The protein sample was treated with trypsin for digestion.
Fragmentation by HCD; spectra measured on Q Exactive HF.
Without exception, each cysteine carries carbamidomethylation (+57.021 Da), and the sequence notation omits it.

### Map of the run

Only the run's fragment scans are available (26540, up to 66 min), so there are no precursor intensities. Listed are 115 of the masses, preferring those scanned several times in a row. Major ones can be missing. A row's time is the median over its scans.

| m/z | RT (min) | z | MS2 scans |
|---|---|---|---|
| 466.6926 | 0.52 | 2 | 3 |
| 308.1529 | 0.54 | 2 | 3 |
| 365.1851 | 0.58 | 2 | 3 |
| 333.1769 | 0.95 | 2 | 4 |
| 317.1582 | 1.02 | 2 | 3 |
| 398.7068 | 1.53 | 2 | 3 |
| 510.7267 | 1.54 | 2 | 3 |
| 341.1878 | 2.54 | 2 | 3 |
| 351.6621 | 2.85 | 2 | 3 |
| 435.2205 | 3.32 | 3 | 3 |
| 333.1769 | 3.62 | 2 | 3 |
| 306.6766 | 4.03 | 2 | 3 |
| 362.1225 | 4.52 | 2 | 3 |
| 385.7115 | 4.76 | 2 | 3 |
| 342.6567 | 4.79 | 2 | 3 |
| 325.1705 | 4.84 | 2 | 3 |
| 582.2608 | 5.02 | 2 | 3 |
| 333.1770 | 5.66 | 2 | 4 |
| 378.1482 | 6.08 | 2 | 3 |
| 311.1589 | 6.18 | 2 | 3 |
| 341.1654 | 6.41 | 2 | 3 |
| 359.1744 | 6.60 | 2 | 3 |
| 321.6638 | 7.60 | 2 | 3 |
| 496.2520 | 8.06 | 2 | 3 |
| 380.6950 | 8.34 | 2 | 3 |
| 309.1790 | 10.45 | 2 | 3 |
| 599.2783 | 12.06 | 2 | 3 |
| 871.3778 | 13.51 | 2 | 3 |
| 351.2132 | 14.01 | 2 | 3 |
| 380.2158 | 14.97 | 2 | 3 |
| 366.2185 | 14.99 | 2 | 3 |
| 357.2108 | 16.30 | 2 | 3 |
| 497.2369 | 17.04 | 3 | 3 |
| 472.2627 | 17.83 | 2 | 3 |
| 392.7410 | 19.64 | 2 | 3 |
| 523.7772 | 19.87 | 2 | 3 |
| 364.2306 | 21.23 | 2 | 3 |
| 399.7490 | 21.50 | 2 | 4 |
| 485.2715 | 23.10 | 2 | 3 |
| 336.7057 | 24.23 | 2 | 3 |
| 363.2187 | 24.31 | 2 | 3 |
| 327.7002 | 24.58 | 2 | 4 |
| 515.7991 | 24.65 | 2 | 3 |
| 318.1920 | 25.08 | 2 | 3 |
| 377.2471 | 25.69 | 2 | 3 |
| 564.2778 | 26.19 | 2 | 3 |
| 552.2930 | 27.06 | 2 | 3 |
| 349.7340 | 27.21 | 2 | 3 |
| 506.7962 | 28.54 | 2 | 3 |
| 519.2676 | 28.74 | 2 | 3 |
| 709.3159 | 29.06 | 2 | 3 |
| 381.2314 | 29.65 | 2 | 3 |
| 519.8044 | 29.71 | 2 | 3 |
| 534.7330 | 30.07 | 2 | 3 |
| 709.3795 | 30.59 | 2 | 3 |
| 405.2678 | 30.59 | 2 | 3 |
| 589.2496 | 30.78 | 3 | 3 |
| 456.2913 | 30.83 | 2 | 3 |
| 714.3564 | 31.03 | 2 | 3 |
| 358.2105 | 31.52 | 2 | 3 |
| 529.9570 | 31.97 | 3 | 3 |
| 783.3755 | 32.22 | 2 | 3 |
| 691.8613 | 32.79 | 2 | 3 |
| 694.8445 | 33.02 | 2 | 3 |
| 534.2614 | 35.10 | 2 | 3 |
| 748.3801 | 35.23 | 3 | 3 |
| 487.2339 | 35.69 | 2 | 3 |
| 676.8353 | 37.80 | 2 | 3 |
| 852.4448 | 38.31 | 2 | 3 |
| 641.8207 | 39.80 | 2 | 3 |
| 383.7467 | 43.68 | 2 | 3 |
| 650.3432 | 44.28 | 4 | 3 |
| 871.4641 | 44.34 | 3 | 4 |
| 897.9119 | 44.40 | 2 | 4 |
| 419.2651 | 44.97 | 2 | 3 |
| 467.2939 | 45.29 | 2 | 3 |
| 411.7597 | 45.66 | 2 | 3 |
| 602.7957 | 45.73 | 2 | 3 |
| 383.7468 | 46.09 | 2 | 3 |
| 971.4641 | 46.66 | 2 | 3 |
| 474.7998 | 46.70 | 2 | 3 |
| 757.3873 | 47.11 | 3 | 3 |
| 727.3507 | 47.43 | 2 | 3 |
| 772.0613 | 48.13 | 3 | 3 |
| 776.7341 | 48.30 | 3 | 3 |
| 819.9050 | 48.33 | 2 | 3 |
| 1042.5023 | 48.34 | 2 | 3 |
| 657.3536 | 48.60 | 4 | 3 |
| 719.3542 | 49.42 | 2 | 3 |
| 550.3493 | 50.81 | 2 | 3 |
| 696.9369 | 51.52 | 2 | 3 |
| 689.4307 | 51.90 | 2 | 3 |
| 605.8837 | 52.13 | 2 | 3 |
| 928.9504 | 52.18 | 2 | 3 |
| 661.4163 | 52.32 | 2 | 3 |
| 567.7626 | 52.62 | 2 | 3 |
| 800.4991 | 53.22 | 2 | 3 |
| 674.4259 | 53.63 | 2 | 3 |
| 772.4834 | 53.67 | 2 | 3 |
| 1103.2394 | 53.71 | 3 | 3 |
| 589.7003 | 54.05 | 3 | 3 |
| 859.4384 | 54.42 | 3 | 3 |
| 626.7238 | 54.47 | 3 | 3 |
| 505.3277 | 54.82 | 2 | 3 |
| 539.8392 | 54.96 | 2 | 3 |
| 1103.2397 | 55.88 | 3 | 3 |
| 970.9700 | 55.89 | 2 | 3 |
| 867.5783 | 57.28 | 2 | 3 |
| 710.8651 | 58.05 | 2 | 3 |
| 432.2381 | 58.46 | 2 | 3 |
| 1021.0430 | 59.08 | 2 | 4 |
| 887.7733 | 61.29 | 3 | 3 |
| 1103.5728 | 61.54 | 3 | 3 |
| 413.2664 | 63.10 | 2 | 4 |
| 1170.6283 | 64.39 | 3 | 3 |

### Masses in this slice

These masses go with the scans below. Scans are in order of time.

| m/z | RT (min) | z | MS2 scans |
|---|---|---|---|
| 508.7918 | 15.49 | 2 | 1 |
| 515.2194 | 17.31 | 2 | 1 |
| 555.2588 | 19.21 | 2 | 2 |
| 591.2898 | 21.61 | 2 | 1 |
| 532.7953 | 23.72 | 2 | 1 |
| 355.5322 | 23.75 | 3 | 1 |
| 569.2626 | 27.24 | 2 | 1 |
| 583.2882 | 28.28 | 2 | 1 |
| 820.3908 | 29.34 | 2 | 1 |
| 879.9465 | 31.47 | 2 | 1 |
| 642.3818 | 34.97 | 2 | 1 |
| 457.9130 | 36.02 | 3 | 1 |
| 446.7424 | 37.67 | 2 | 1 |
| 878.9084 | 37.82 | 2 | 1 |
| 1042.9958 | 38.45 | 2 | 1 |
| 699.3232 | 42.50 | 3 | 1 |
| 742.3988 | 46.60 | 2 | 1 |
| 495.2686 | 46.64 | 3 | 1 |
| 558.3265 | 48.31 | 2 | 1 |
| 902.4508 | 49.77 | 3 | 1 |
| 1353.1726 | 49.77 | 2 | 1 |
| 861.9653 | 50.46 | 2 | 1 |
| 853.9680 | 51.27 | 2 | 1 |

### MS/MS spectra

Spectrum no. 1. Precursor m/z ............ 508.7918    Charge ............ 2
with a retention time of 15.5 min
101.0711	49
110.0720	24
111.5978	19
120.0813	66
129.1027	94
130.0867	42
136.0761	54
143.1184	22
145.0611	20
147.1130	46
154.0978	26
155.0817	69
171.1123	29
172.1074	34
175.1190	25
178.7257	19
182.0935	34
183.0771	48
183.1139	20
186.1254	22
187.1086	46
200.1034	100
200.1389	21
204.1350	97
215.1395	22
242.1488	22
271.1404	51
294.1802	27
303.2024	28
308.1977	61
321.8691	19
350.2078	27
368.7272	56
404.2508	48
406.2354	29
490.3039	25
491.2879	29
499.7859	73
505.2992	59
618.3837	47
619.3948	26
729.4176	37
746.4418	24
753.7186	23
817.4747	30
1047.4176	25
Candidate: QAAQLTTVGK
Probability correct: 99%
Assigned peaks:
101.0711 a1
129.1027 y1-H2O
130.0867 y1-NH3
147.1130 y1
172.1074 a2
182.0935 b2-H2O
183.0771 b2-NH3
186.1254 y2-H2O
187.1086 y2-NH3
200.1034 b2
204.1350 y2
215.1395 internal-LT
242.1488 internal-QL
271.1404 b3
303.2024 y3
404.2508 y4
499.7859 precursor-H2O²⁺
505.2992 y5
618.3837 y6
729.4176 y7-NH3
746.4418 y7
817.4747 y8

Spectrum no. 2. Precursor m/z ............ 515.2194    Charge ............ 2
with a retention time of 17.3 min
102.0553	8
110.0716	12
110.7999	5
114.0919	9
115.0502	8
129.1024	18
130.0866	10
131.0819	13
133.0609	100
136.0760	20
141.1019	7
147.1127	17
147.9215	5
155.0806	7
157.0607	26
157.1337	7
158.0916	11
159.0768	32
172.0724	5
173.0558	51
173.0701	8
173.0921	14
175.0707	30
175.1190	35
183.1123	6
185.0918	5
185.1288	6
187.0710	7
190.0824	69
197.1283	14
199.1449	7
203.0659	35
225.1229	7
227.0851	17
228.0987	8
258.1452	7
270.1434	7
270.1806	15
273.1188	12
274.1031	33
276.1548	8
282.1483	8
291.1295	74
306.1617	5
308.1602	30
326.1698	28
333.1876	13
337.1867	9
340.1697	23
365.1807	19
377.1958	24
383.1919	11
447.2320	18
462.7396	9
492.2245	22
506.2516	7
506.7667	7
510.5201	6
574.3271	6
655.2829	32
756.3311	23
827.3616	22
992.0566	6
Candidate: SDATYDAMR
Probability correct: 99%
Assigned peaks:
136.0760 imm Y
158.0916 y1-NH3
175.0707 a2
175.1190 y1
203.0659 b2
274.1031 b3
306.1617 y2
377.1958 y3
492.2245 y4
655.2829 y5
756.3311 y6
827.3616 y7

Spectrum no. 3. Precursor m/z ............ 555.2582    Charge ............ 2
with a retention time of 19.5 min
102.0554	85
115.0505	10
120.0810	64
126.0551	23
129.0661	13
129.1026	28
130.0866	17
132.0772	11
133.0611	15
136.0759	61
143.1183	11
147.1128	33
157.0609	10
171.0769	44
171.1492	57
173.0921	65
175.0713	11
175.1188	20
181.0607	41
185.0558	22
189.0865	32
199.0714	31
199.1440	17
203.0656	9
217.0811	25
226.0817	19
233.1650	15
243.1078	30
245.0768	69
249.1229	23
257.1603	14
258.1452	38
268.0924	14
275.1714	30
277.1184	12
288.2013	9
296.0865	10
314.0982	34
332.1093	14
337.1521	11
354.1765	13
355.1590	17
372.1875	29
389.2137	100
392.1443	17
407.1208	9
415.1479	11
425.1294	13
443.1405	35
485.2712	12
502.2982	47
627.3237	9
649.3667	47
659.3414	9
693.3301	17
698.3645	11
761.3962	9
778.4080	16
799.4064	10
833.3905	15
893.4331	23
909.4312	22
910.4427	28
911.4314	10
Candidate: ESDEFINQK
Probability correct: 99%
Assigned peaks:
102.0554 a1
120.0810 imm F
129.1026 y1-H2O
130.0866 y1-NH3
147.1128 y1
175.0713 internal-SD-CO
185.0558 internal-SD-H2O
189.0865 a2
199.0714 b2-H2O
203.0656 internal-SD
217.0811 b2
243.1078 internal-NQ
245.0768 internal-DE
249.1229 internal-EF-CO
257.1603 y2-H2O
258.1452 y2-NH3
275.1714 y2
277.1184 internal-EF
314.0982 b3-H2O
332.1093 b3
372.1875 y3-NH3
389.2137 y3
392.1443 internal-DEF
443.1405 b4-H2O
485.2712 y4-NH3
502.2982 y4
649.3667 y5
778.4080 y6
893.4331 y7

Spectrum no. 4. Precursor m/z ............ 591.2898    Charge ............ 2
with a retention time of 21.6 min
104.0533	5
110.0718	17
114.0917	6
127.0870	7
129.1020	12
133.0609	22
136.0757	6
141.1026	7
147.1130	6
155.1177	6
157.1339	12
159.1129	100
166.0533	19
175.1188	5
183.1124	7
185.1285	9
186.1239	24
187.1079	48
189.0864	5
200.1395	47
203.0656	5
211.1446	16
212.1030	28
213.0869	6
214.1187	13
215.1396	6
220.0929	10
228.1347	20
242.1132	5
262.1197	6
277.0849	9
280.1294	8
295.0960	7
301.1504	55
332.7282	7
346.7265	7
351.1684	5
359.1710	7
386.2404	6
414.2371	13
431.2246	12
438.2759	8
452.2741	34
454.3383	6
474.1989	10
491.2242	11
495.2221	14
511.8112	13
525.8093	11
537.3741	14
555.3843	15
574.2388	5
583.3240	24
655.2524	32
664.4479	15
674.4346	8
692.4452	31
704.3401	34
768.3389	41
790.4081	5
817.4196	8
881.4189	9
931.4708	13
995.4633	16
Candidate: SVNIICGSGM(ox)K
Probability correct: 90%
Assigned peaks:
104.0533 imm M
129.1020 y1-H2O
147.1130 y1
159.1129 a2
187.1079 b2
301.1504 b3
351.1684 y3
386.2404 a4
414.2371 b4
431.2246 y5-CH4SO
495.2221 y5
655.2524 y6
704.3401 y7-CH4SO
768.3389 y7
817.4196 y8-CH4SO
881.4189 y8
931.4708 y9-CH4SO
995.4633 y9

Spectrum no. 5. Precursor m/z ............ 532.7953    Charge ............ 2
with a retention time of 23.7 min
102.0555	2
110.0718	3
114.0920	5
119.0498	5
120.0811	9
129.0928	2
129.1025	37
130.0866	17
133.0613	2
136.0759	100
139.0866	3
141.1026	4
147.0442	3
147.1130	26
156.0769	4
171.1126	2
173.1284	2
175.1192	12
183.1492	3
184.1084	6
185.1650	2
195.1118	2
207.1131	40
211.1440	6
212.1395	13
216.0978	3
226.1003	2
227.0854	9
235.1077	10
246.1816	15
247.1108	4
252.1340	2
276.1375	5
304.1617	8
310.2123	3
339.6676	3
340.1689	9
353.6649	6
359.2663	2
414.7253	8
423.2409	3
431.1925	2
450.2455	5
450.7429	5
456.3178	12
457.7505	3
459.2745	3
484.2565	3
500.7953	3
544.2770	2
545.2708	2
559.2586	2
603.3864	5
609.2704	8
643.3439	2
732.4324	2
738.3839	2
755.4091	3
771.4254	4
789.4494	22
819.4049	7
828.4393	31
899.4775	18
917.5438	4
Candidate: M(ox)KGEFPLVK
Probability correct: 99%
Assigned peaks:
102.0555 imm E
120.0811 imm F
129.1025 y1-H2O
130.0866 y1-NH3
147.1130 y1
212.1395 b2-CH4SO
246.1816 y2
276.1375 b2
310.2123 internal-PLV
353.6649 b6²⁺
359.2663 y3
431.1925 internal-GEFP
456.3178 y4
459.2745 y8²⁺
500.7953 precursor-CH4SO²⁺
545.2708 b5-CH4SO
603.3864 y5
609.2704 b5
732.4324 y6
755.4091 b7-CH4SO
789.4494 y7
819.4049 b7
917.5438 y8

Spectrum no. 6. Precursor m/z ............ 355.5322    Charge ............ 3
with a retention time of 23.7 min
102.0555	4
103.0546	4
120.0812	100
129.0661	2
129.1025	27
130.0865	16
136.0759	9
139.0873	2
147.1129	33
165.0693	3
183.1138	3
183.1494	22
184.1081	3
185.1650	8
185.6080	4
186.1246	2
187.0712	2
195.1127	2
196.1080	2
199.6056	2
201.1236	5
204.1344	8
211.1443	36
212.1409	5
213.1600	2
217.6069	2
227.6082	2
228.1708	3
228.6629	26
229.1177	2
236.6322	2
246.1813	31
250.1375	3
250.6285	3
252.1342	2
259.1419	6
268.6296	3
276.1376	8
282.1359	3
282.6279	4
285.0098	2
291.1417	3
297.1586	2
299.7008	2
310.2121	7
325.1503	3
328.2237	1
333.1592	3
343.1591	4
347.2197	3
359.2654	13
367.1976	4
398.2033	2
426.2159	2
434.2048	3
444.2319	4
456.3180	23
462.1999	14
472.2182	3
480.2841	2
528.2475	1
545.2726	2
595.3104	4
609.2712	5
Same neutral mass as scan 5, at another charge and at about the same time. Recurring here: that scan's b2, b5, y1, y2, y3 and y4.
Candidate: M(ox)KGEFPLVK
Probability correct: 99%
Assigned peaks:
102.0555 imm E
120.0812 imm F
129.1025 y1-H2O
130.0865 y1-NH3
147.1129 y1
183.1494 internal-PL-CO
185.1650 internal-LV-CO
186.1246 internal-KG
187.0712 internal-GE
211.1443 internal-PL
212.1409 b2-CH4SO
213.1600 internal-LV
228.1708 y2-H2O
228.6629 y4²⁺
246.1813 y2
276.1376 b2
310.2121 internal-PLV
333.1592 b3
359.2654 y3
398.2033 b4-CH4SO
434.2048 a4
456.3180 y4
462.1999 b4
545.2726 b5-CH4SO
609.2712 b5

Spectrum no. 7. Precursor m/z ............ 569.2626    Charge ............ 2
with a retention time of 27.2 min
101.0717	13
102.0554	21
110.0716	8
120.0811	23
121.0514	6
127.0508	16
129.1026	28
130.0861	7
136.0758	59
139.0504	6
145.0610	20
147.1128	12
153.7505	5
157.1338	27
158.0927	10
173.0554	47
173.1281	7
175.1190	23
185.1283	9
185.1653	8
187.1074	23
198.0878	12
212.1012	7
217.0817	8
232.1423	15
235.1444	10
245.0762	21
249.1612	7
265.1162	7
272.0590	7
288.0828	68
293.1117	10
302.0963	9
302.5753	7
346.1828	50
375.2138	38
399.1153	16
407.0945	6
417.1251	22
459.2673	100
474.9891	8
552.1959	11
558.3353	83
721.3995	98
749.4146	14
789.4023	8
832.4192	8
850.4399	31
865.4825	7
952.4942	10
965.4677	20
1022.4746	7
Candidate: DGDEYVLNGR
Probability correct: 99%
Assigned peaks:
102.0554 imm E
136.0758 imm Y
145.0610 a2
158.0927 y1-NH3
173.0554 b2
175.1190 y1
217.0817 internal-DE-CO
232.1423 y2
245.0762 internal-DE
265.1162 internal-EY-CO
288.0828 b3
293.1117 internal-EY
302.0963 internal-GDE
346.1828 y3
399.1153 b4-H2O
417.1251 b4
459.2673 y4
558.3353 y5
721.3995 y6
850.4399 y7
965.4677 y8

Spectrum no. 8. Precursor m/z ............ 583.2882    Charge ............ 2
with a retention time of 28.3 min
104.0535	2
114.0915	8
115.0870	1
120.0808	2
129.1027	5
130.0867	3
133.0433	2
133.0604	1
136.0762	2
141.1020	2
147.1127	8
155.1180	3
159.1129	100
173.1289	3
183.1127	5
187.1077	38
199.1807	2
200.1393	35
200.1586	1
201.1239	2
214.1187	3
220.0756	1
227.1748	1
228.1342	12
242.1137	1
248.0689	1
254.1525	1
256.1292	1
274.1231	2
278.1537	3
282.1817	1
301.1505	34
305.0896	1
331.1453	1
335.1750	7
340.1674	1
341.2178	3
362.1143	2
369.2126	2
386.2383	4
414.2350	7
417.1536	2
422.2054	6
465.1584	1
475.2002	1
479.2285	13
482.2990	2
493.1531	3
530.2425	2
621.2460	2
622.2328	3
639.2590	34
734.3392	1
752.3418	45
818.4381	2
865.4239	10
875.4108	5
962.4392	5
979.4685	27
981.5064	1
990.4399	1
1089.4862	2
Compared with scan 4, this peptide measures about 16.00 Da lighter. Recurring here: scan 4's b2, b3, b4 and y1. Moved by the same mass: that scan's y5 to 479.2285, y6 to 639.2590, y7 to 752.3418, y8 to 865.4239, y9 to 979.4685.
Candidate: SVNIICGSGMK
Probability correct: 99%
Assigned peaks:
104.0535 imm M
129.1027 y1-H2O
130.0867 y1-NH3
133.0433 imm C(cam)
147.1127 y1
159.1129 a2
187.1077 b2
199.1807 internal-II-CO
200.1393 internal-NI-CO
214.1187 internal-VN
227.1748 internal-II
228.1342 internal-NI
274.1231 internal-IC
278.1537 y2
301.1505 b3
305.0896 internal-CGS
331.1453 internal-ICG
335.1750 y3
341.2178 internal-NII
362.1143 internal-CGSG
386.2383 a4
414.2350 b4
422.2054 y4
479.2285 y5
621.2460 y6-H2O
622.2328 y6-NH3
639.2590 y6
734.3392 y7-H2O
752.3418 y7
865.4239 y8
962.4392 y9-NH3
979.4685 y9

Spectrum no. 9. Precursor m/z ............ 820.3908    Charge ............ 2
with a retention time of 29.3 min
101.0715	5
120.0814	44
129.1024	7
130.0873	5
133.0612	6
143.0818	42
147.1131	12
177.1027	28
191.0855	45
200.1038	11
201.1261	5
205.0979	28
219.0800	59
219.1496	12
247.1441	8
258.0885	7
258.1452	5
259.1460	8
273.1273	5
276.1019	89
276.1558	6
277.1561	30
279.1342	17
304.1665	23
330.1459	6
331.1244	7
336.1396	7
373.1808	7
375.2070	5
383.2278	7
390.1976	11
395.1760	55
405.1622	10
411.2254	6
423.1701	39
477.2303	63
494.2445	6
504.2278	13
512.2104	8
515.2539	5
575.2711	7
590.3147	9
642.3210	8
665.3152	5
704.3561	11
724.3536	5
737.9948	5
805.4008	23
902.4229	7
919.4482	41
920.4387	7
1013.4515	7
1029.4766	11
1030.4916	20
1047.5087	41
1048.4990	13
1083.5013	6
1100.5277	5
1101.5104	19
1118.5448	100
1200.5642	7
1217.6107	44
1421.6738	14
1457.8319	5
Candidate: none found

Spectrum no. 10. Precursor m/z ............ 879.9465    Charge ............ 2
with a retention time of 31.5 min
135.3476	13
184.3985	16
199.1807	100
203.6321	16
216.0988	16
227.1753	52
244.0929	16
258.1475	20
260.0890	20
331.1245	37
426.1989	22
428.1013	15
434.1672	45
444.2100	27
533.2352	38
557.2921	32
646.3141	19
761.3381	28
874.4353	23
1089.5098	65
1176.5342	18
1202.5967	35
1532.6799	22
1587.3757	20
Candidate: LISDGAITNIDENQQK
Probability correct: 90%
Assigned peaks:
199.1807 a2
216.0988 internal-TN
227.1753 b2
244.0929 internal-EN
258.1475 y2-NH3
260.0890 internal-SDG
331.1245 internal-SDGA
444.2100 internal-TNID
557.2921 b6
646.3141 y5
761.3381 y6
1089.5098 y9
1202.5967 y10

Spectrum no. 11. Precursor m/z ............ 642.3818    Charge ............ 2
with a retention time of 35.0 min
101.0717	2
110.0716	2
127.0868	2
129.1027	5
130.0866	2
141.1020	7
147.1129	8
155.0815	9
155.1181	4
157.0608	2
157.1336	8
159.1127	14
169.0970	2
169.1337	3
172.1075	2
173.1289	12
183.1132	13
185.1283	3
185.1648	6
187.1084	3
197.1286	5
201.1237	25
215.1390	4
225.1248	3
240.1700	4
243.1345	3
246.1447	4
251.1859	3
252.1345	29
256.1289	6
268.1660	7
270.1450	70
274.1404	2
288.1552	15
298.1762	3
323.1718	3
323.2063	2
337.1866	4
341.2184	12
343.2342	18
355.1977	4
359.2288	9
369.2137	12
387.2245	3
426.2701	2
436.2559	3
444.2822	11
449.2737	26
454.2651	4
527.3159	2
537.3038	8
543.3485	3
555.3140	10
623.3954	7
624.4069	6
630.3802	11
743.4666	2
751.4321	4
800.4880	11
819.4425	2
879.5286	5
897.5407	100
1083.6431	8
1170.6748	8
Candidate: ISSVPGISVTPVK
Probability correct: 99%
Assigned peaks:
127.0868 internal-PG-CO
129.1027 y1-H2O
130.0866 y1-NH3
147.1129 y1
155.0815 internal-PG
159.1127 internal-SV-CO
169.0970 internal-SV-H2O
169.1337 internal-VP-CO
173.1289 a2
183.1132 b2-H2O
187.1084 internal-SV
197.1286 internal-VP
201.1237 b2
256.1289 internal-SSV-H2O
268.1660 internal-PGI
270.1450 b3-H2O
274.1404 internal-SSV
288.1552 b3
298.1762 internal-VTP
343.2342 y3
355.1977 internal-PGIS
359.2288 a4
369.2137 b4-H2O
387.2245 b4
426.2701 y4-H2O
444.2822 y4
449.2737 y9²⁺
454.2651 internal-PGISV
543.3485 y5
555.3140 internal-PGISVT
630.3802 y6
743.4666 y7
800.4880 y8
879.5286 y9-H2O
897.5407 y9
1083.6431 y11
1170.6748 y12

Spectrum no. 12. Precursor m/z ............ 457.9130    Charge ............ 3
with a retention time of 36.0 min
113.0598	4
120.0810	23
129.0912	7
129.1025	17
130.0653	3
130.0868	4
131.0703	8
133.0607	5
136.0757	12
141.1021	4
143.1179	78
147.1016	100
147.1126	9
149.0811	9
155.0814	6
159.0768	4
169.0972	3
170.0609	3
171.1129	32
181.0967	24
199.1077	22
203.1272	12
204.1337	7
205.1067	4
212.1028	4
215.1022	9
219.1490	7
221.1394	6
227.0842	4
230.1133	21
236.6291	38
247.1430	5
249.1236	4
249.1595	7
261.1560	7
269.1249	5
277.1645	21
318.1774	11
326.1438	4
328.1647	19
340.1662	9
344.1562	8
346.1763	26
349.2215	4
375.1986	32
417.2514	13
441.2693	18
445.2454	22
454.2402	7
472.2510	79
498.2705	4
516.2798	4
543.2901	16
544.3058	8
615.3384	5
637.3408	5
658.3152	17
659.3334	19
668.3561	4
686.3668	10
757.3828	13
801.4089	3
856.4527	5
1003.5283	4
Candidate: AVPTFVVDAPGGGGK
Probability correct: 99%
Assigned peaks:
120.0810 imm F
129.1025 y1-H2O
130.0868 y1-NH3
141.1021 internal-AP-CO
143.1179 a2
147.1126 y1
155.0814 internal-PG
169.0972 internal-AP
171.1129 b2
181.0967 internal-PT-H2O
199.1077 internal-PT
204.1337 y2
212.1028 internal-PGG
215.1022 internal-VD
219.1490 internal-FV-CO
236.6291 y6²⁺
247.1430 internal-FV
249.1236 internal-TF
261.1560 y3
269.1249 internal-PGGG
318.1774 y4
326.1438 internal-PGGGG
328.1647 internal-PTF-H2O
346.1763 internal-PTF
375.1986 y5
445.2454 internal-VPTF
472.2510 y6
498.2705 b5-H2O
516.2798 b5
543.2901 y7
658.3152 y8
686.3668 precursor²⁺
757.3828 y9
856.4527 y10
1003.5283 y11

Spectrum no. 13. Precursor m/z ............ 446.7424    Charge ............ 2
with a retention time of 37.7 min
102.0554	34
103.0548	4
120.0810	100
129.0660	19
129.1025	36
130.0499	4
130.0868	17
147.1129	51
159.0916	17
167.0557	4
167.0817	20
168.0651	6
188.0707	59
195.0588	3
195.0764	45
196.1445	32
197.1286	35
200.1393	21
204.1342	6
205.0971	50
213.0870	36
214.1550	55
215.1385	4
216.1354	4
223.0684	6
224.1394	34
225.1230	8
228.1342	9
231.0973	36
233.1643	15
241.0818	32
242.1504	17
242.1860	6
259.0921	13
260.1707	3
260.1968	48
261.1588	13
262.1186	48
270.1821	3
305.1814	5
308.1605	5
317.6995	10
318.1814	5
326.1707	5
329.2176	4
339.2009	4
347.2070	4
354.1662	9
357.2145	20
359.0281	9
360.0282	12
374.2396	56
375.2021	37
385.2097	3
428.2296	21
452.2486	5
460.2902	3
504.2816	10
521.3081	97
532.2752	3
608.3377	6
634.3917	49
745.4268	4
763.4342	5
Candidate: EELFNLK
Probability correct: 95%
Assigned peaks:
102.0554 a1
120.0810 imm F
129.1025 y1-H2O
130.0868 y1-NH3
147.1129 y1
200.1393 internal-NL-CO
228.1342 internal-NL
231.0973 a2
241.0818 b2-H2O
242.1860 y2-H2O
259.0921 b2
260.1968 y2
261.1588 y4²⁺
262.1186 internal-FN
317.6995 y5²⁺
354.1662 b3-H2O
357.2145 y3-NH3
374.2396 y3
375.2021 internal-LFN
504.2816 y4-NH3
521.3081 y4
634.3917 y5
745.4268 y6-H2O
763.4342 y6

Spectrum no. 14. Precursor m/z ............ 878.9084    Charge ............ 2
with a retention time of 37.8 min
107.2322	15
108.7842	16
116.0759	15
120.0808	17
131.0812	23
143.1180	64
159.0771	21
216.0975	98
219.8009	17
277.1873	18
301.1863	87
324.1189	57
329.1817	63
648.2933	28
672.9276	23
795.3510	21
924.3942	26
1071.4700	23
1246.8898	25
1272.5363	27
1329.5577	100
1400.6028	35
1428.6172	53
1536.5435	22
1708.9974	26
Candidate: SAGIVGSNFEFNGDTNK
Probability correct: 99%
Assigned peaks:
120.0808 imm F
131.0812 a2
159.0771 b2
216.0975 b3
301.1863 a4
329.1817 b4
648.2933 y6
795.3510 y7
924.3942 y8
1071.4700 y9
1272.5363 y11
1329.5577 y12
1428.6172 y13

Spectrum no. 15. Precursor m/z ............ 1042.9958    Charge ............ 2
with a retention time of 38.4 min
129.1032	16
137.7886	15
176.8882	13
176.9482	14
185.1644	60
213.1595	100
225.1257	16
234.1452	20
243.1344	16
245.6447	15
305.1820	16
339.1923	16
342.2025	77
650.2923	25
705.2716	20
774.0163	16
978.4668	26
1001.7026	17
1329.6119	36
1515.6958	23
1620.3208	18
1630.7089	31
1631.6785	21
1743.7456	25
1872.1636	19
Candidate: VIEIDGESTYNLTSEEASK
Probability correct: 99%
Assigned peaks:
129.1032 y1-H2O
185.1644 a2
213.1595 b2
225.1257 internal-IE-H2O
234.1452 y2
243.1344 internal-IE
305.1820 y3
342.2025 b3
650.2923 y6
978.4668 y9
1329.6119 y12
1515.6958 y14
1630.7089 y15

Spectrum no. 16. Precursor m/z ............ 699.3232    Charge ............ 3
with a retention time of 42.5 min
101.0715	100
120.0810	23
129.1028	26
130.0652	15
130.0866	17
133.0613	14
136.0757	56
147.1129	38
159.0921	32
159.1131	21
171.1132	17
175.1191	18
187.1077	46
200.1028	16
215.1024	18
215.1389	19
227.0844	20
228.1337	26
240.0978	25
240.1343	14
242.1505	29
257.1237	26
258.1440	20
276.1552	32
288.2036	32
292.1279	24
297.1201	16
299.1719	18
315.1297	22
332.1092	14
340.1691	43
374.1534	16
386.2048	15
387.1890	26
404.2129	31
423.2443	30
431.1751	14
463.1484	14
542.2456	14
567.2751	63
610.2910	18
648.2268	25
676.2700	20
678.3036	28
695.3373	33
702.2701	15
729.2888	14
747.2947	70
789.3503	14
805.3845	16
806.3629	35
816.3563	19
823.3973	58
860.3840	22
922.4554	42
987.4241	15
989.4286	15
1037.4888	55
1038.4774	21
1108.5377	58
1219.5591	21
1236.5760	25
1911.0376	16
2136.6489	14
Candidate: VSDEMNALQADVQQYQEK
Probability correct: 99%
Assigned peaks:
101.0715 imm Q
129.1028 y1-H2O
130.0866 y1-NH3
136.0757 imm Y
147.1129 y1
159.1131 a2
187.1077 b2
200.1028 internal-QA
215.1024 internal-DV
228.1337 internal-VQ
242.1505 internal-LQ
257.1237 internal-QQ
258.1440 y2-H2O
276.1552 y2
292.1279 internal-QY
299.1719 internal-NAL
315.1297 internal-QAD
332.1092 internal-SDE
386.2048 y3-H2O
387.1890 y3-NH3
404.2129 y3
431.1751 b4
463.1484 internal-SDEM
567.2751 y4
610.2910 y10-NH3²⁺
676.2700 b6
678.3036 y5-NH3
695.3373 y5
729.2888 b7-H2O
747.2947 b7
805.3845 y6-H2O
806.3629 y6-NH3
823.3973 y6
860.3840 b8
922.4554 y7
1037.4888 y8
1108.5377 y9
1219.5591 y10-NH3
1236.5760 y10

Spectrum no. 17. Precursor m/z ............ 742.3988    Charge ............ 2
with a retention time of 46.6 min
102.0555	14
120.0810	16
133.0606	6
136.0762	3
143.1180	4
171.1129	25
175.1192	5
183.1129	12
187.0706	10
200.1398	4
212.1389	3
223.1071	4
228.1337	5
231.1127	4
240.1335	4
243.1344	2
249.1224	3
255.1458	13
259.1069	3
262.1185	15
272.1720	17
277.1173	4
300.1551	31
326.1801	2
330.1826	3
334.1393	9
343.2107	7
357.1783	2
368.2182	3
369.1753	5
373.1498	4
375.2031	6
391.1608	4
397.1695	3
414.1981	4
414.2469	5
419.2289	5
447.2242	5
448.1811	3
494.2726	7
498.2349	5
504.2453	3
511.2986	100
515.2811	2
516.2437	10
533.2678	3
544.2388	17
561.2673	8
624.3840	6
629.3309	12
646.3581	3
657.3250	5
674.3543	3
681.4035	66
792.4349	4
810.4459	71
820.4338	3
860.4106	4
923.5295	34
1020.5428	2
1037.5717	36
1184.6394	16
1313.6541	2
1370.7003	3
Candidate: LGEFNLEGIPAAPR
Probability correct: 99%
Assigned peaks:
102.0555 imm E
120.0810 imm F
143.1180 a2
171.1129 b2
175.1192 y1
187.0706 internal-GE
200.1398 internal-NL-CO
228.1337 internal-NL
240.1335 internal-PAA
243.1344 internal-LE
249.1224 internal-EF-CO
255.1458 y2-NH3
259.1069 internal-EF-H2O
262.1185 internal-FN
272.1720 y2
277.1173 internal-EF
300.1551 b3
326.1801 y3-NH3
334.1393 internal-GEF
343.2107 y3
357.1783 internal-NLE
373.1498 internal-EFN-H2O
375.2031 internal-FNL
391.1608 internal-EFN
414.1981 internal-NLEG
414.2469 y4
419.2289 a4
447.2242 b4
448.1811 internal-GEFN
494.2726 y5-NH3
504.2453 internal-EFNL
511.2986 y5
533.2678 a5
544.2388 b5-NH3
561.2673 b5
624.3840 y6
646.3581 a6
657.3250 b6-NH3
674.3543 b6
681.4035 y7
792.4349 y8-H2O
810.4459 y8
860.4106 b8
923.5295 y9
1020.5428 y10-NH3
1037.5717 y10
1184.6394 y11
1370.7003 y13

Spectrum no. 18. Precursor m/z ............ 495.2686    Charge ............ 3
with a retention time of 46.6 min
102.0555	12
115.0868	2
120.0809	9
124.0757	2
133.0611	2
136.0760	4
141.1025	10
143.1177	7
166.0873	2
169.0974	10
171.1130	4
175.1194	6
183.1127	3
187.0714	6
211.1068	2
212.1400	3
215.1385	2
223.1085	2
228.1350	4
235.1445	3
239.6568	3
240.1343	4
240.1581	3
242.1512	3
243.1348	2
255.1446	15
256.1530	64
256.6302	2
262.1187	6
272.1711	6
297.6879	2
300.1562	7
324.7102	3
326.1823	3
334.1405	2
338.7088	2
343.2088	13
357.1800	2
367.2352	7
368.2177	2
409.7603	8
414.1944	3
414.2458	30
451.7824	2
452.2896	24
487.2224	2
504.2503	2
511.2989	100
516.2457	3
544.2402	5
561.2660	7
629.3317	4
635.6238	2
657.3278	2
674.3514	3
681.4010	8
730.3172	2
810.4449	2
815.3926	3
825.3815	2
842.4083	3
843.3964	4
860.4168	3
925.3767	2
Same neutral mass as scan 17, at another charge and at about the same time. Recurring here: that scan's b8, y1, y2, y3, y4, y5, y7 and y8.
Candidate: LGEFNLEGIPAAPR
Probability correct: 99%
Assigned peaks:
102.0555 imm E
120.0809 imm F
141.1025 internal-PA-CO
143.1177 a2
169.0974 internal-PA
171.1130 b2
175.1194 y1
187.0714 internal-GE
215.1385 internal-LE-CO
228.1350 internal-NL
240.1343 internal-PAA
243.1348 internal-LE
255.1446 y2-NH3
256.1530 y5²⁺
262.1187 internal-FN
272.1711 y2
300.1562 b3
326.1823 y3-NH3
334.1405 internal-GEF
343.2088 y3
357.1800 internal-NLE
414.2458 y4
511.2989 y5
544.2402 b5-NH3
561.2660 b5
657.3278 b6-NH3
674.3514 b6
681.4010 y7
810.4449 y8
842.4083 b8-H2O
843.3964 b8-NH3
860.4168 b8

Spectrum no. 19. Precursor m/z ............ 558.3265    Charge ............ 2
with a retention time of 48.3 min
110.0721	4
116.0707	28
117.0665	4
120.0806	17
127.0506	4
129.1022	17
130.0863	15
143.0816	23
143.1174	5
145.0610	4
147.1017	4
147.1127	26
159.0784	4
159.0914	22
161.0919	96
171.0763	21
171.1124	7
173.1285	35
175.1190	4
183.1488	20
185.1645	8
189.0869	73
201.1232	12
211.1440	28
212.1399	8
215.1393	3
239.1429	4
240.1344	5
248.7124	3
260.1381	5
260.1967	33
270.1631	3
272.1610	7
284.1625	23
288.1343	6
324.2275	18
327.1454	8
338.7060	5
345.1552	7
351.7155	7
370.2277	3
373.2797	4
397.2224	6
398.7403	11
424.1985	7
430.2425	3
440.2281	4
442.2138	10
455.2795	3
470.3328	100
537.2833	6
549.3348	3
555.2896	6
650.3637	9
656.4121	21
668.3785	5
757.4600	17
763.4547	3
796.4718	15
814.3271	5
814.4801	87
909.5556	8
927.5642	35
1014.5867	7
Candidate: TSLGTWPILK
Probability correct: 99%
Assigned peaks:
129.1022 y1-H2O
130.0863 y1-NH3
143.1174 internal-LG-CO
147.1127 y1
159.0914 imm W
161.0919 a2
171.0763 b2-H2O
171.1124 internal-LG
173.1285 internal-SL-CO
183.1488 internal-PI-CO
189.0869 b2
201.1232 internal-SL
211.1440 internal-PI
260.1381 internal-TW-CO
260.1967 y2
272.1610 internal-LGT
284.1625 b3-H2O
288.1343 internal-TW
324.2275 internal-PIL
327.1454 internal-GTW-H2O
345.1552 internal-GTW
370.2277 y6-H2O²⁺
373.2797 y3
397.2224 internal-WPI
398.7403 y7-H2O²⁺
455.2795 y8-H2O²⁺
470.3328 y4
656.4121 y5
757.4600 y6
796.4718 y7-H2O
814.4801 y7
909.5556 y8-H2O
927.5642 y8

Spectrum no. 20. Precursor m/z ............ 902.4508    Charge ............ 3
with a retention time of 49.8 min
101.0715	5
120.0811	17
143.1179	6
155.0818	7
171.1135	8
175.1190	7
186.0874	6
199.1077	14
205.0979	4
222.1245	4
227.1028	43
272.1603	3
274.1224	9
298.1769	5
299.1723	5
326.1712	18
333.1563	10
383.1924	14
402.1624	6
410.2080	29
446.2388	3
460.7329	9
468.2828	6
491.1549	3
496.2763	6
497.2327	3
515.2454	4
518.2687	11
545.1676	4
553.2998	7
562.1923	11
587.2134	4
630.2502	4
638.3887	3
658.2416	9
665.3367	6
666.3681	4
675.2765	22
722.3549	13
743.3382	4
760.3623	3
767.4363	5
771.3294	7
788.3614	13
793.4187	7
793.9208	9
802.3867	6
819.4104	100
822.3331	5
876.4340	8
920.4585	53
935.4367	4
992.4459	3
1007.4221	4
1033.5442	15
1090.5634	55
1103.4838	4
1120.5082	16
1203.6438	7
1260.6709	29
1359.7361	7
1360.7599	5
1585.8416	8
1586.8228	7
Candidate: ICSENAIFGQPEVGLGITPGFGGTQR
Probability correct: 99%
Assigned peaks:
101.0715 imm Q
120.0811 imm F
143.1179 internal-GL-CO
155.0818 internal-PG
171.1135 internal-GL
175.1190 y1
186.0874 internal-NA
199.1077 internal-TP
205.0979 internal-FG
222.1245 y4-H2O²⁺
227.1028 internal-PE
272.1603 internal-GIT
274.1224 b2
299.1723 internal-NAI
326.1712 internal-PEV
333.1563 a3
383.1924 internal-PEVG
402.1624 internal-SENA
410.2080 y8²⁺
446.2388 internal-NAIF
460.7329 y9²⁺
491.1549 internal-CSEN
496.2763 internal-PEVGL
518.2687 y5
553.2998 internal-PEVGLG
587.2134 b5-NH3
665.3367 y6
675.2765 b6
722.3549 y7
760.3623 a7
771.3294 b7-NH3
788.3614 b7
793.4187 y16²⁺
793.9208 y16²⁺ 13C
802.3867 y8-NH3
819.4104 y8
920.4585 y9
935.4367 b8
992.4459 b9
1033.5442 y10
1090.5634 y11
1103.4838 b10-NH3
1120.5082 b10
1203.6438 y12
1260.6709 y13
1359.7361 y14
1585.8416 y16

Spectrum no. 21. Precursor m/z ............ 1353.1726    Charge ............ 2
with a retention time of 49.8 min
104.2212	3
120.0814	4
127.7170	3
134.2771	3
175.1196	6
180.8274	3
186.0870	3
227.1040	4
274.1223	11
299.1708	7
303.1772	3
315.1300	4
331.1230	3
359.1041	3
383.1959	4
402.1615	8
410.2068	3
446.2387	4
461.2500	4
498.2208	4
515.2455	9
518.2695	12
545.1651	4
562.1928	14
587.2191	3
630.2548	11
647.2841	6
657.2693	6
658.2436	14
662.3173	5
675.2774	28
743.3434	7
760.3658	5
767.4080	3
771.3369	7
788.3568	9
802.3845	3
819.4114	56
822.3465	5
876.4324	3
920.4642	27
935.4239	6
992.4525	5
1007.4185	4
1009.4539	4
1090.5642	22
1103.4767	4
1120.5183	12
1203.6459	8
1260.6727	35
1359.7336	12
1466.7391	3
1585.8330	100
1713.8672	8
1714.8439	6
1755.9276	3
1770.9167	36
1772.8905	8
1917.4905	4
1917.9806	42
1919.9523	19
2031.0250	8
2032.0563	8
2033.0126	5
The same neutral mass as scan 20, at another charge and at about the same time. Recurring here: scan 20's y5, y8, y9, y11, y12, y13, y14 and y16.
Candidate: ICSENAIFGQPEVGLGITPGFGGTQR
Probability correct: 99%
Assigned peaks:
120.0814 imm F
175.1196 y1
186.0870 internal-NA
227.1040 internal-PE
274.1223 b2
299.1708 internal-NAI
303.1772 y2
315.1300 internal-ENA
331.1230 internal-SEN
383.1959 internal-PEVG
402.1615 internal-SENA
446.2387 internal-NAIF
461.2500 y4
518.2695 y5
587.2191 b5-NH3
647.2841 a6
657.2693 b6-H2O
658.2436 b6-NH3
675.2774 b6
760.3658 a7
771.3369 b7-NH3
788.3568 b7
802.3845 y8-NH3
819.4114 y8
920.4642 y9
935.4239 b8
992.4525 b9
1090.5642 y11
1103.4767 b10-NH3
1120.5183 b10
1203.6459 y12
1260.6727 y13
1359.7336 y14
1585.8330 y16
1770.9167 y18
1917.9806 y19

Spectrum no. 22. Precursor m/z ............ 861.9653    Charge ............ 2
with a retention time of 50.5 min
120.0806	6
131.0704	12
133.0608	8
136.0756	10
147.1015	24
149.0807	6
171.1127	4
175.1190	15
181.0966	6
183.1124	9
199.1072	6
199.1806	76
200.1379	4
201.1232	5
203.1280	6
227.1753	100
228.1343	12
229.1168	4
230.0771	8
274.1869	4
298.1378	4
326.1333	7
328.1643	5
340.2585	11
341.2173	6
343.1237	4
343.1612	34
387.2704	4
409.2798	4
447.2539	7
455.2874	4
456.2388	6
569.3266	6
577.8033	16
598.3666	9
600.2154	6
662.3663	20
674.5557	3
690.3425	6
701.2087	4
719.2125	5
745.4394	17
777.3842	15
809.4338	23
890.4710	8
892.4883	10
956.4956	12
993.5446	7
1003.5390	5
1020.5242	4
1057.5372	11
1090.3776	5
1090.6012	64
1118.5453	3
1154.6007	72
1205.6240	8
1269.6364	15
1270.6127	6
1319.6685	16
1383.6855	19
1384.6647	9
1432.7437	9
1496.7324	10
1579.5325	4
Candidate: ILLNDPTFFGAM(ox)LVR
Probability correct: 99%
Assigned peaks:
120.0806 imm F
171.1127 internal-PT-CO
175.1190 y1
181.0966 internal-PT-H2O
199.1072 internal-PT
199.1806 a2
200.1379 internal-LN-CO
227.1753 b2
228.1343 internal-LN
230.0771 internal-ND
274.1869 y2
340.2585 b3
341.2173 internal-LLN
343.1612 internal-LND
387.2704 y3
569.3266 b5
577.8033 y10²⁺
598.3666 y6-CH4SO
662.3663 y6
745.4394 y7-CH4SO
809.4338 y7
956.4956 y8
993.5446 y9-CH4SO
1057.5372 y9
1090.6012 y10-CH4SO
1154.6007 y10
1205.6240 y11-CH4SO
1269.6364 y11
1319.6685 y12-CH4SO
1383.6855 y12

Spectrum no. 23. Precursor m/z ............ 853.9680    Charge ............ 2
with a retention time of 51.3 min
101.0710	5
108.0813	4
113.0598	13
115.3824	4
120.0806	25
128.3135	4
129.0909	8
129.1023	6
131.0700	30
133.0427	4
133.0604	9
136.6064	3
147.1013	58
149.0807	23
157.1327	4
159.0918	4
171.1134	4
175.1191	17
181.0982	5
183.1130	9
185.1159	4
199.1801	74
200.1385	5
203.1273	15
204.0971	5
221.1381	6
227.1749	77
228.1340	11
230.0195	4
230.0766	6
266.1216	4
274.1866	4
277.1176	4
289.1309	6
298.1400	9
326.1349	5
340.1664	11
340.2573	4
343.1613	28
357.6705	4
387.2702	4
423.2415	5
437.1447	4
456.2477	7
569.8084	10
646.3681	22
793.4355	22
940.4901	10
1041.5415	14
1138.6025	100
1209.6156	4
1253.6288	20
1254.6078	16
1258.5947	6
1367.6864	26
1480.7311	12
Relative to scan 22, this peptide measures about 15.99 Da lighter. Shared peaks include scan 22's b2, b3, y1, y2 and y3. Moved by the same mass, divided by the ion's charge: scan 22's y6 to 646.3681, y7 to 793.4355, y9 to 1041.5415, y10 to 1138.6025, y10²⁺ to 569.8084.
Candidate: ILLNDPTFFGAMLVR
Probability correct: 99%
Assigned peaks:
120.0806 imm F
175.1191 y1
199.1801 a2
200.1385 internal-LN-CO
227.1749 b2
228.1340 internal-LN
230.0766 internal-ND
274.1866 y2
340.2573 b3
343.1613 internal-LND
387.2702 y3
569.8084 y10²⁺
646.3681 y6
793.4355 y7
1041.5415 y9
1138.6025 y10
1253.6288 y11
1367.6864 y12

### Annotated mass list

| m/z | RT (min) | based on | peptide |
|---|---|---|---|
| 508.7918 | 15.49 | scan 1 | QAAQLTTVGK |
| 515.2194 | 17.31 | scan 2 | SDATYDAMR |
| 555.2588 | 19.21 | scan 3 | ESDEFINQK |
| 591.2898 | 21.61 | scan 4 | SVNIICGSGM(ox)K |
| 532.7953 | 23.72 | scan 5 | M(ox)KGEFPLVK |
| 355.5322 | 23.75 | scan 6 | M(ox)KGEFPLVK |
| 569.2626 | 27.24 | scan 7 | DGDEYVLNGR |
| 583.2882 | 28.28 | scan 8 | SVNIICGSGMK |
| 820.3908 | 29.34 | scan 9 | not assigned |
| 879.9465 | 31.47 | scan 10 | LISDGAITNIDENQQK |
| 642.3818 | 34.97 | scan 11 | ISSVPGISVTPVK |
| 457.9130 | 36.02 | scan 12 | AVPTFVVDAPGGGGK |
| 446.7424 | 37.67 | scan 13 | EELFNLK |
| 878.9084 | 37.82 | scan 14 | SAGIVGSNFEFNGDTNK |
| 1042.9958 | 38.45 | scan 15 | VIEIDGESTYNLTSEEASK |
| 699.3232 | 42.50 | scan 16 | VSDEMNALQADVQQYQEK |
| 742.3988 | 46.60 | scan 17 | LGEFNLEGIPAAPR |
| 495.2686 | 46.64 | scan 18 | LGEFNLEGIPAAPR |
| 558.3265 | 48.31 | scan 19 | TSLGTWPILK |
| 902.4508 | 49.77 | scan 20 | ICSENAIFGQPEVGLGITPGFGGTQR |
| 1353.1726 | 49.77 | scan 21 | ICSENAIFGQPEVGLGITPGFGGTQR |
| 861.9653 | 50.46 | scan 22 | ILLNDPTFFGAM(ox)LVR |
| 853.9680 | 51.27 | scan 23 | ILLNDPTFFGAMLVR |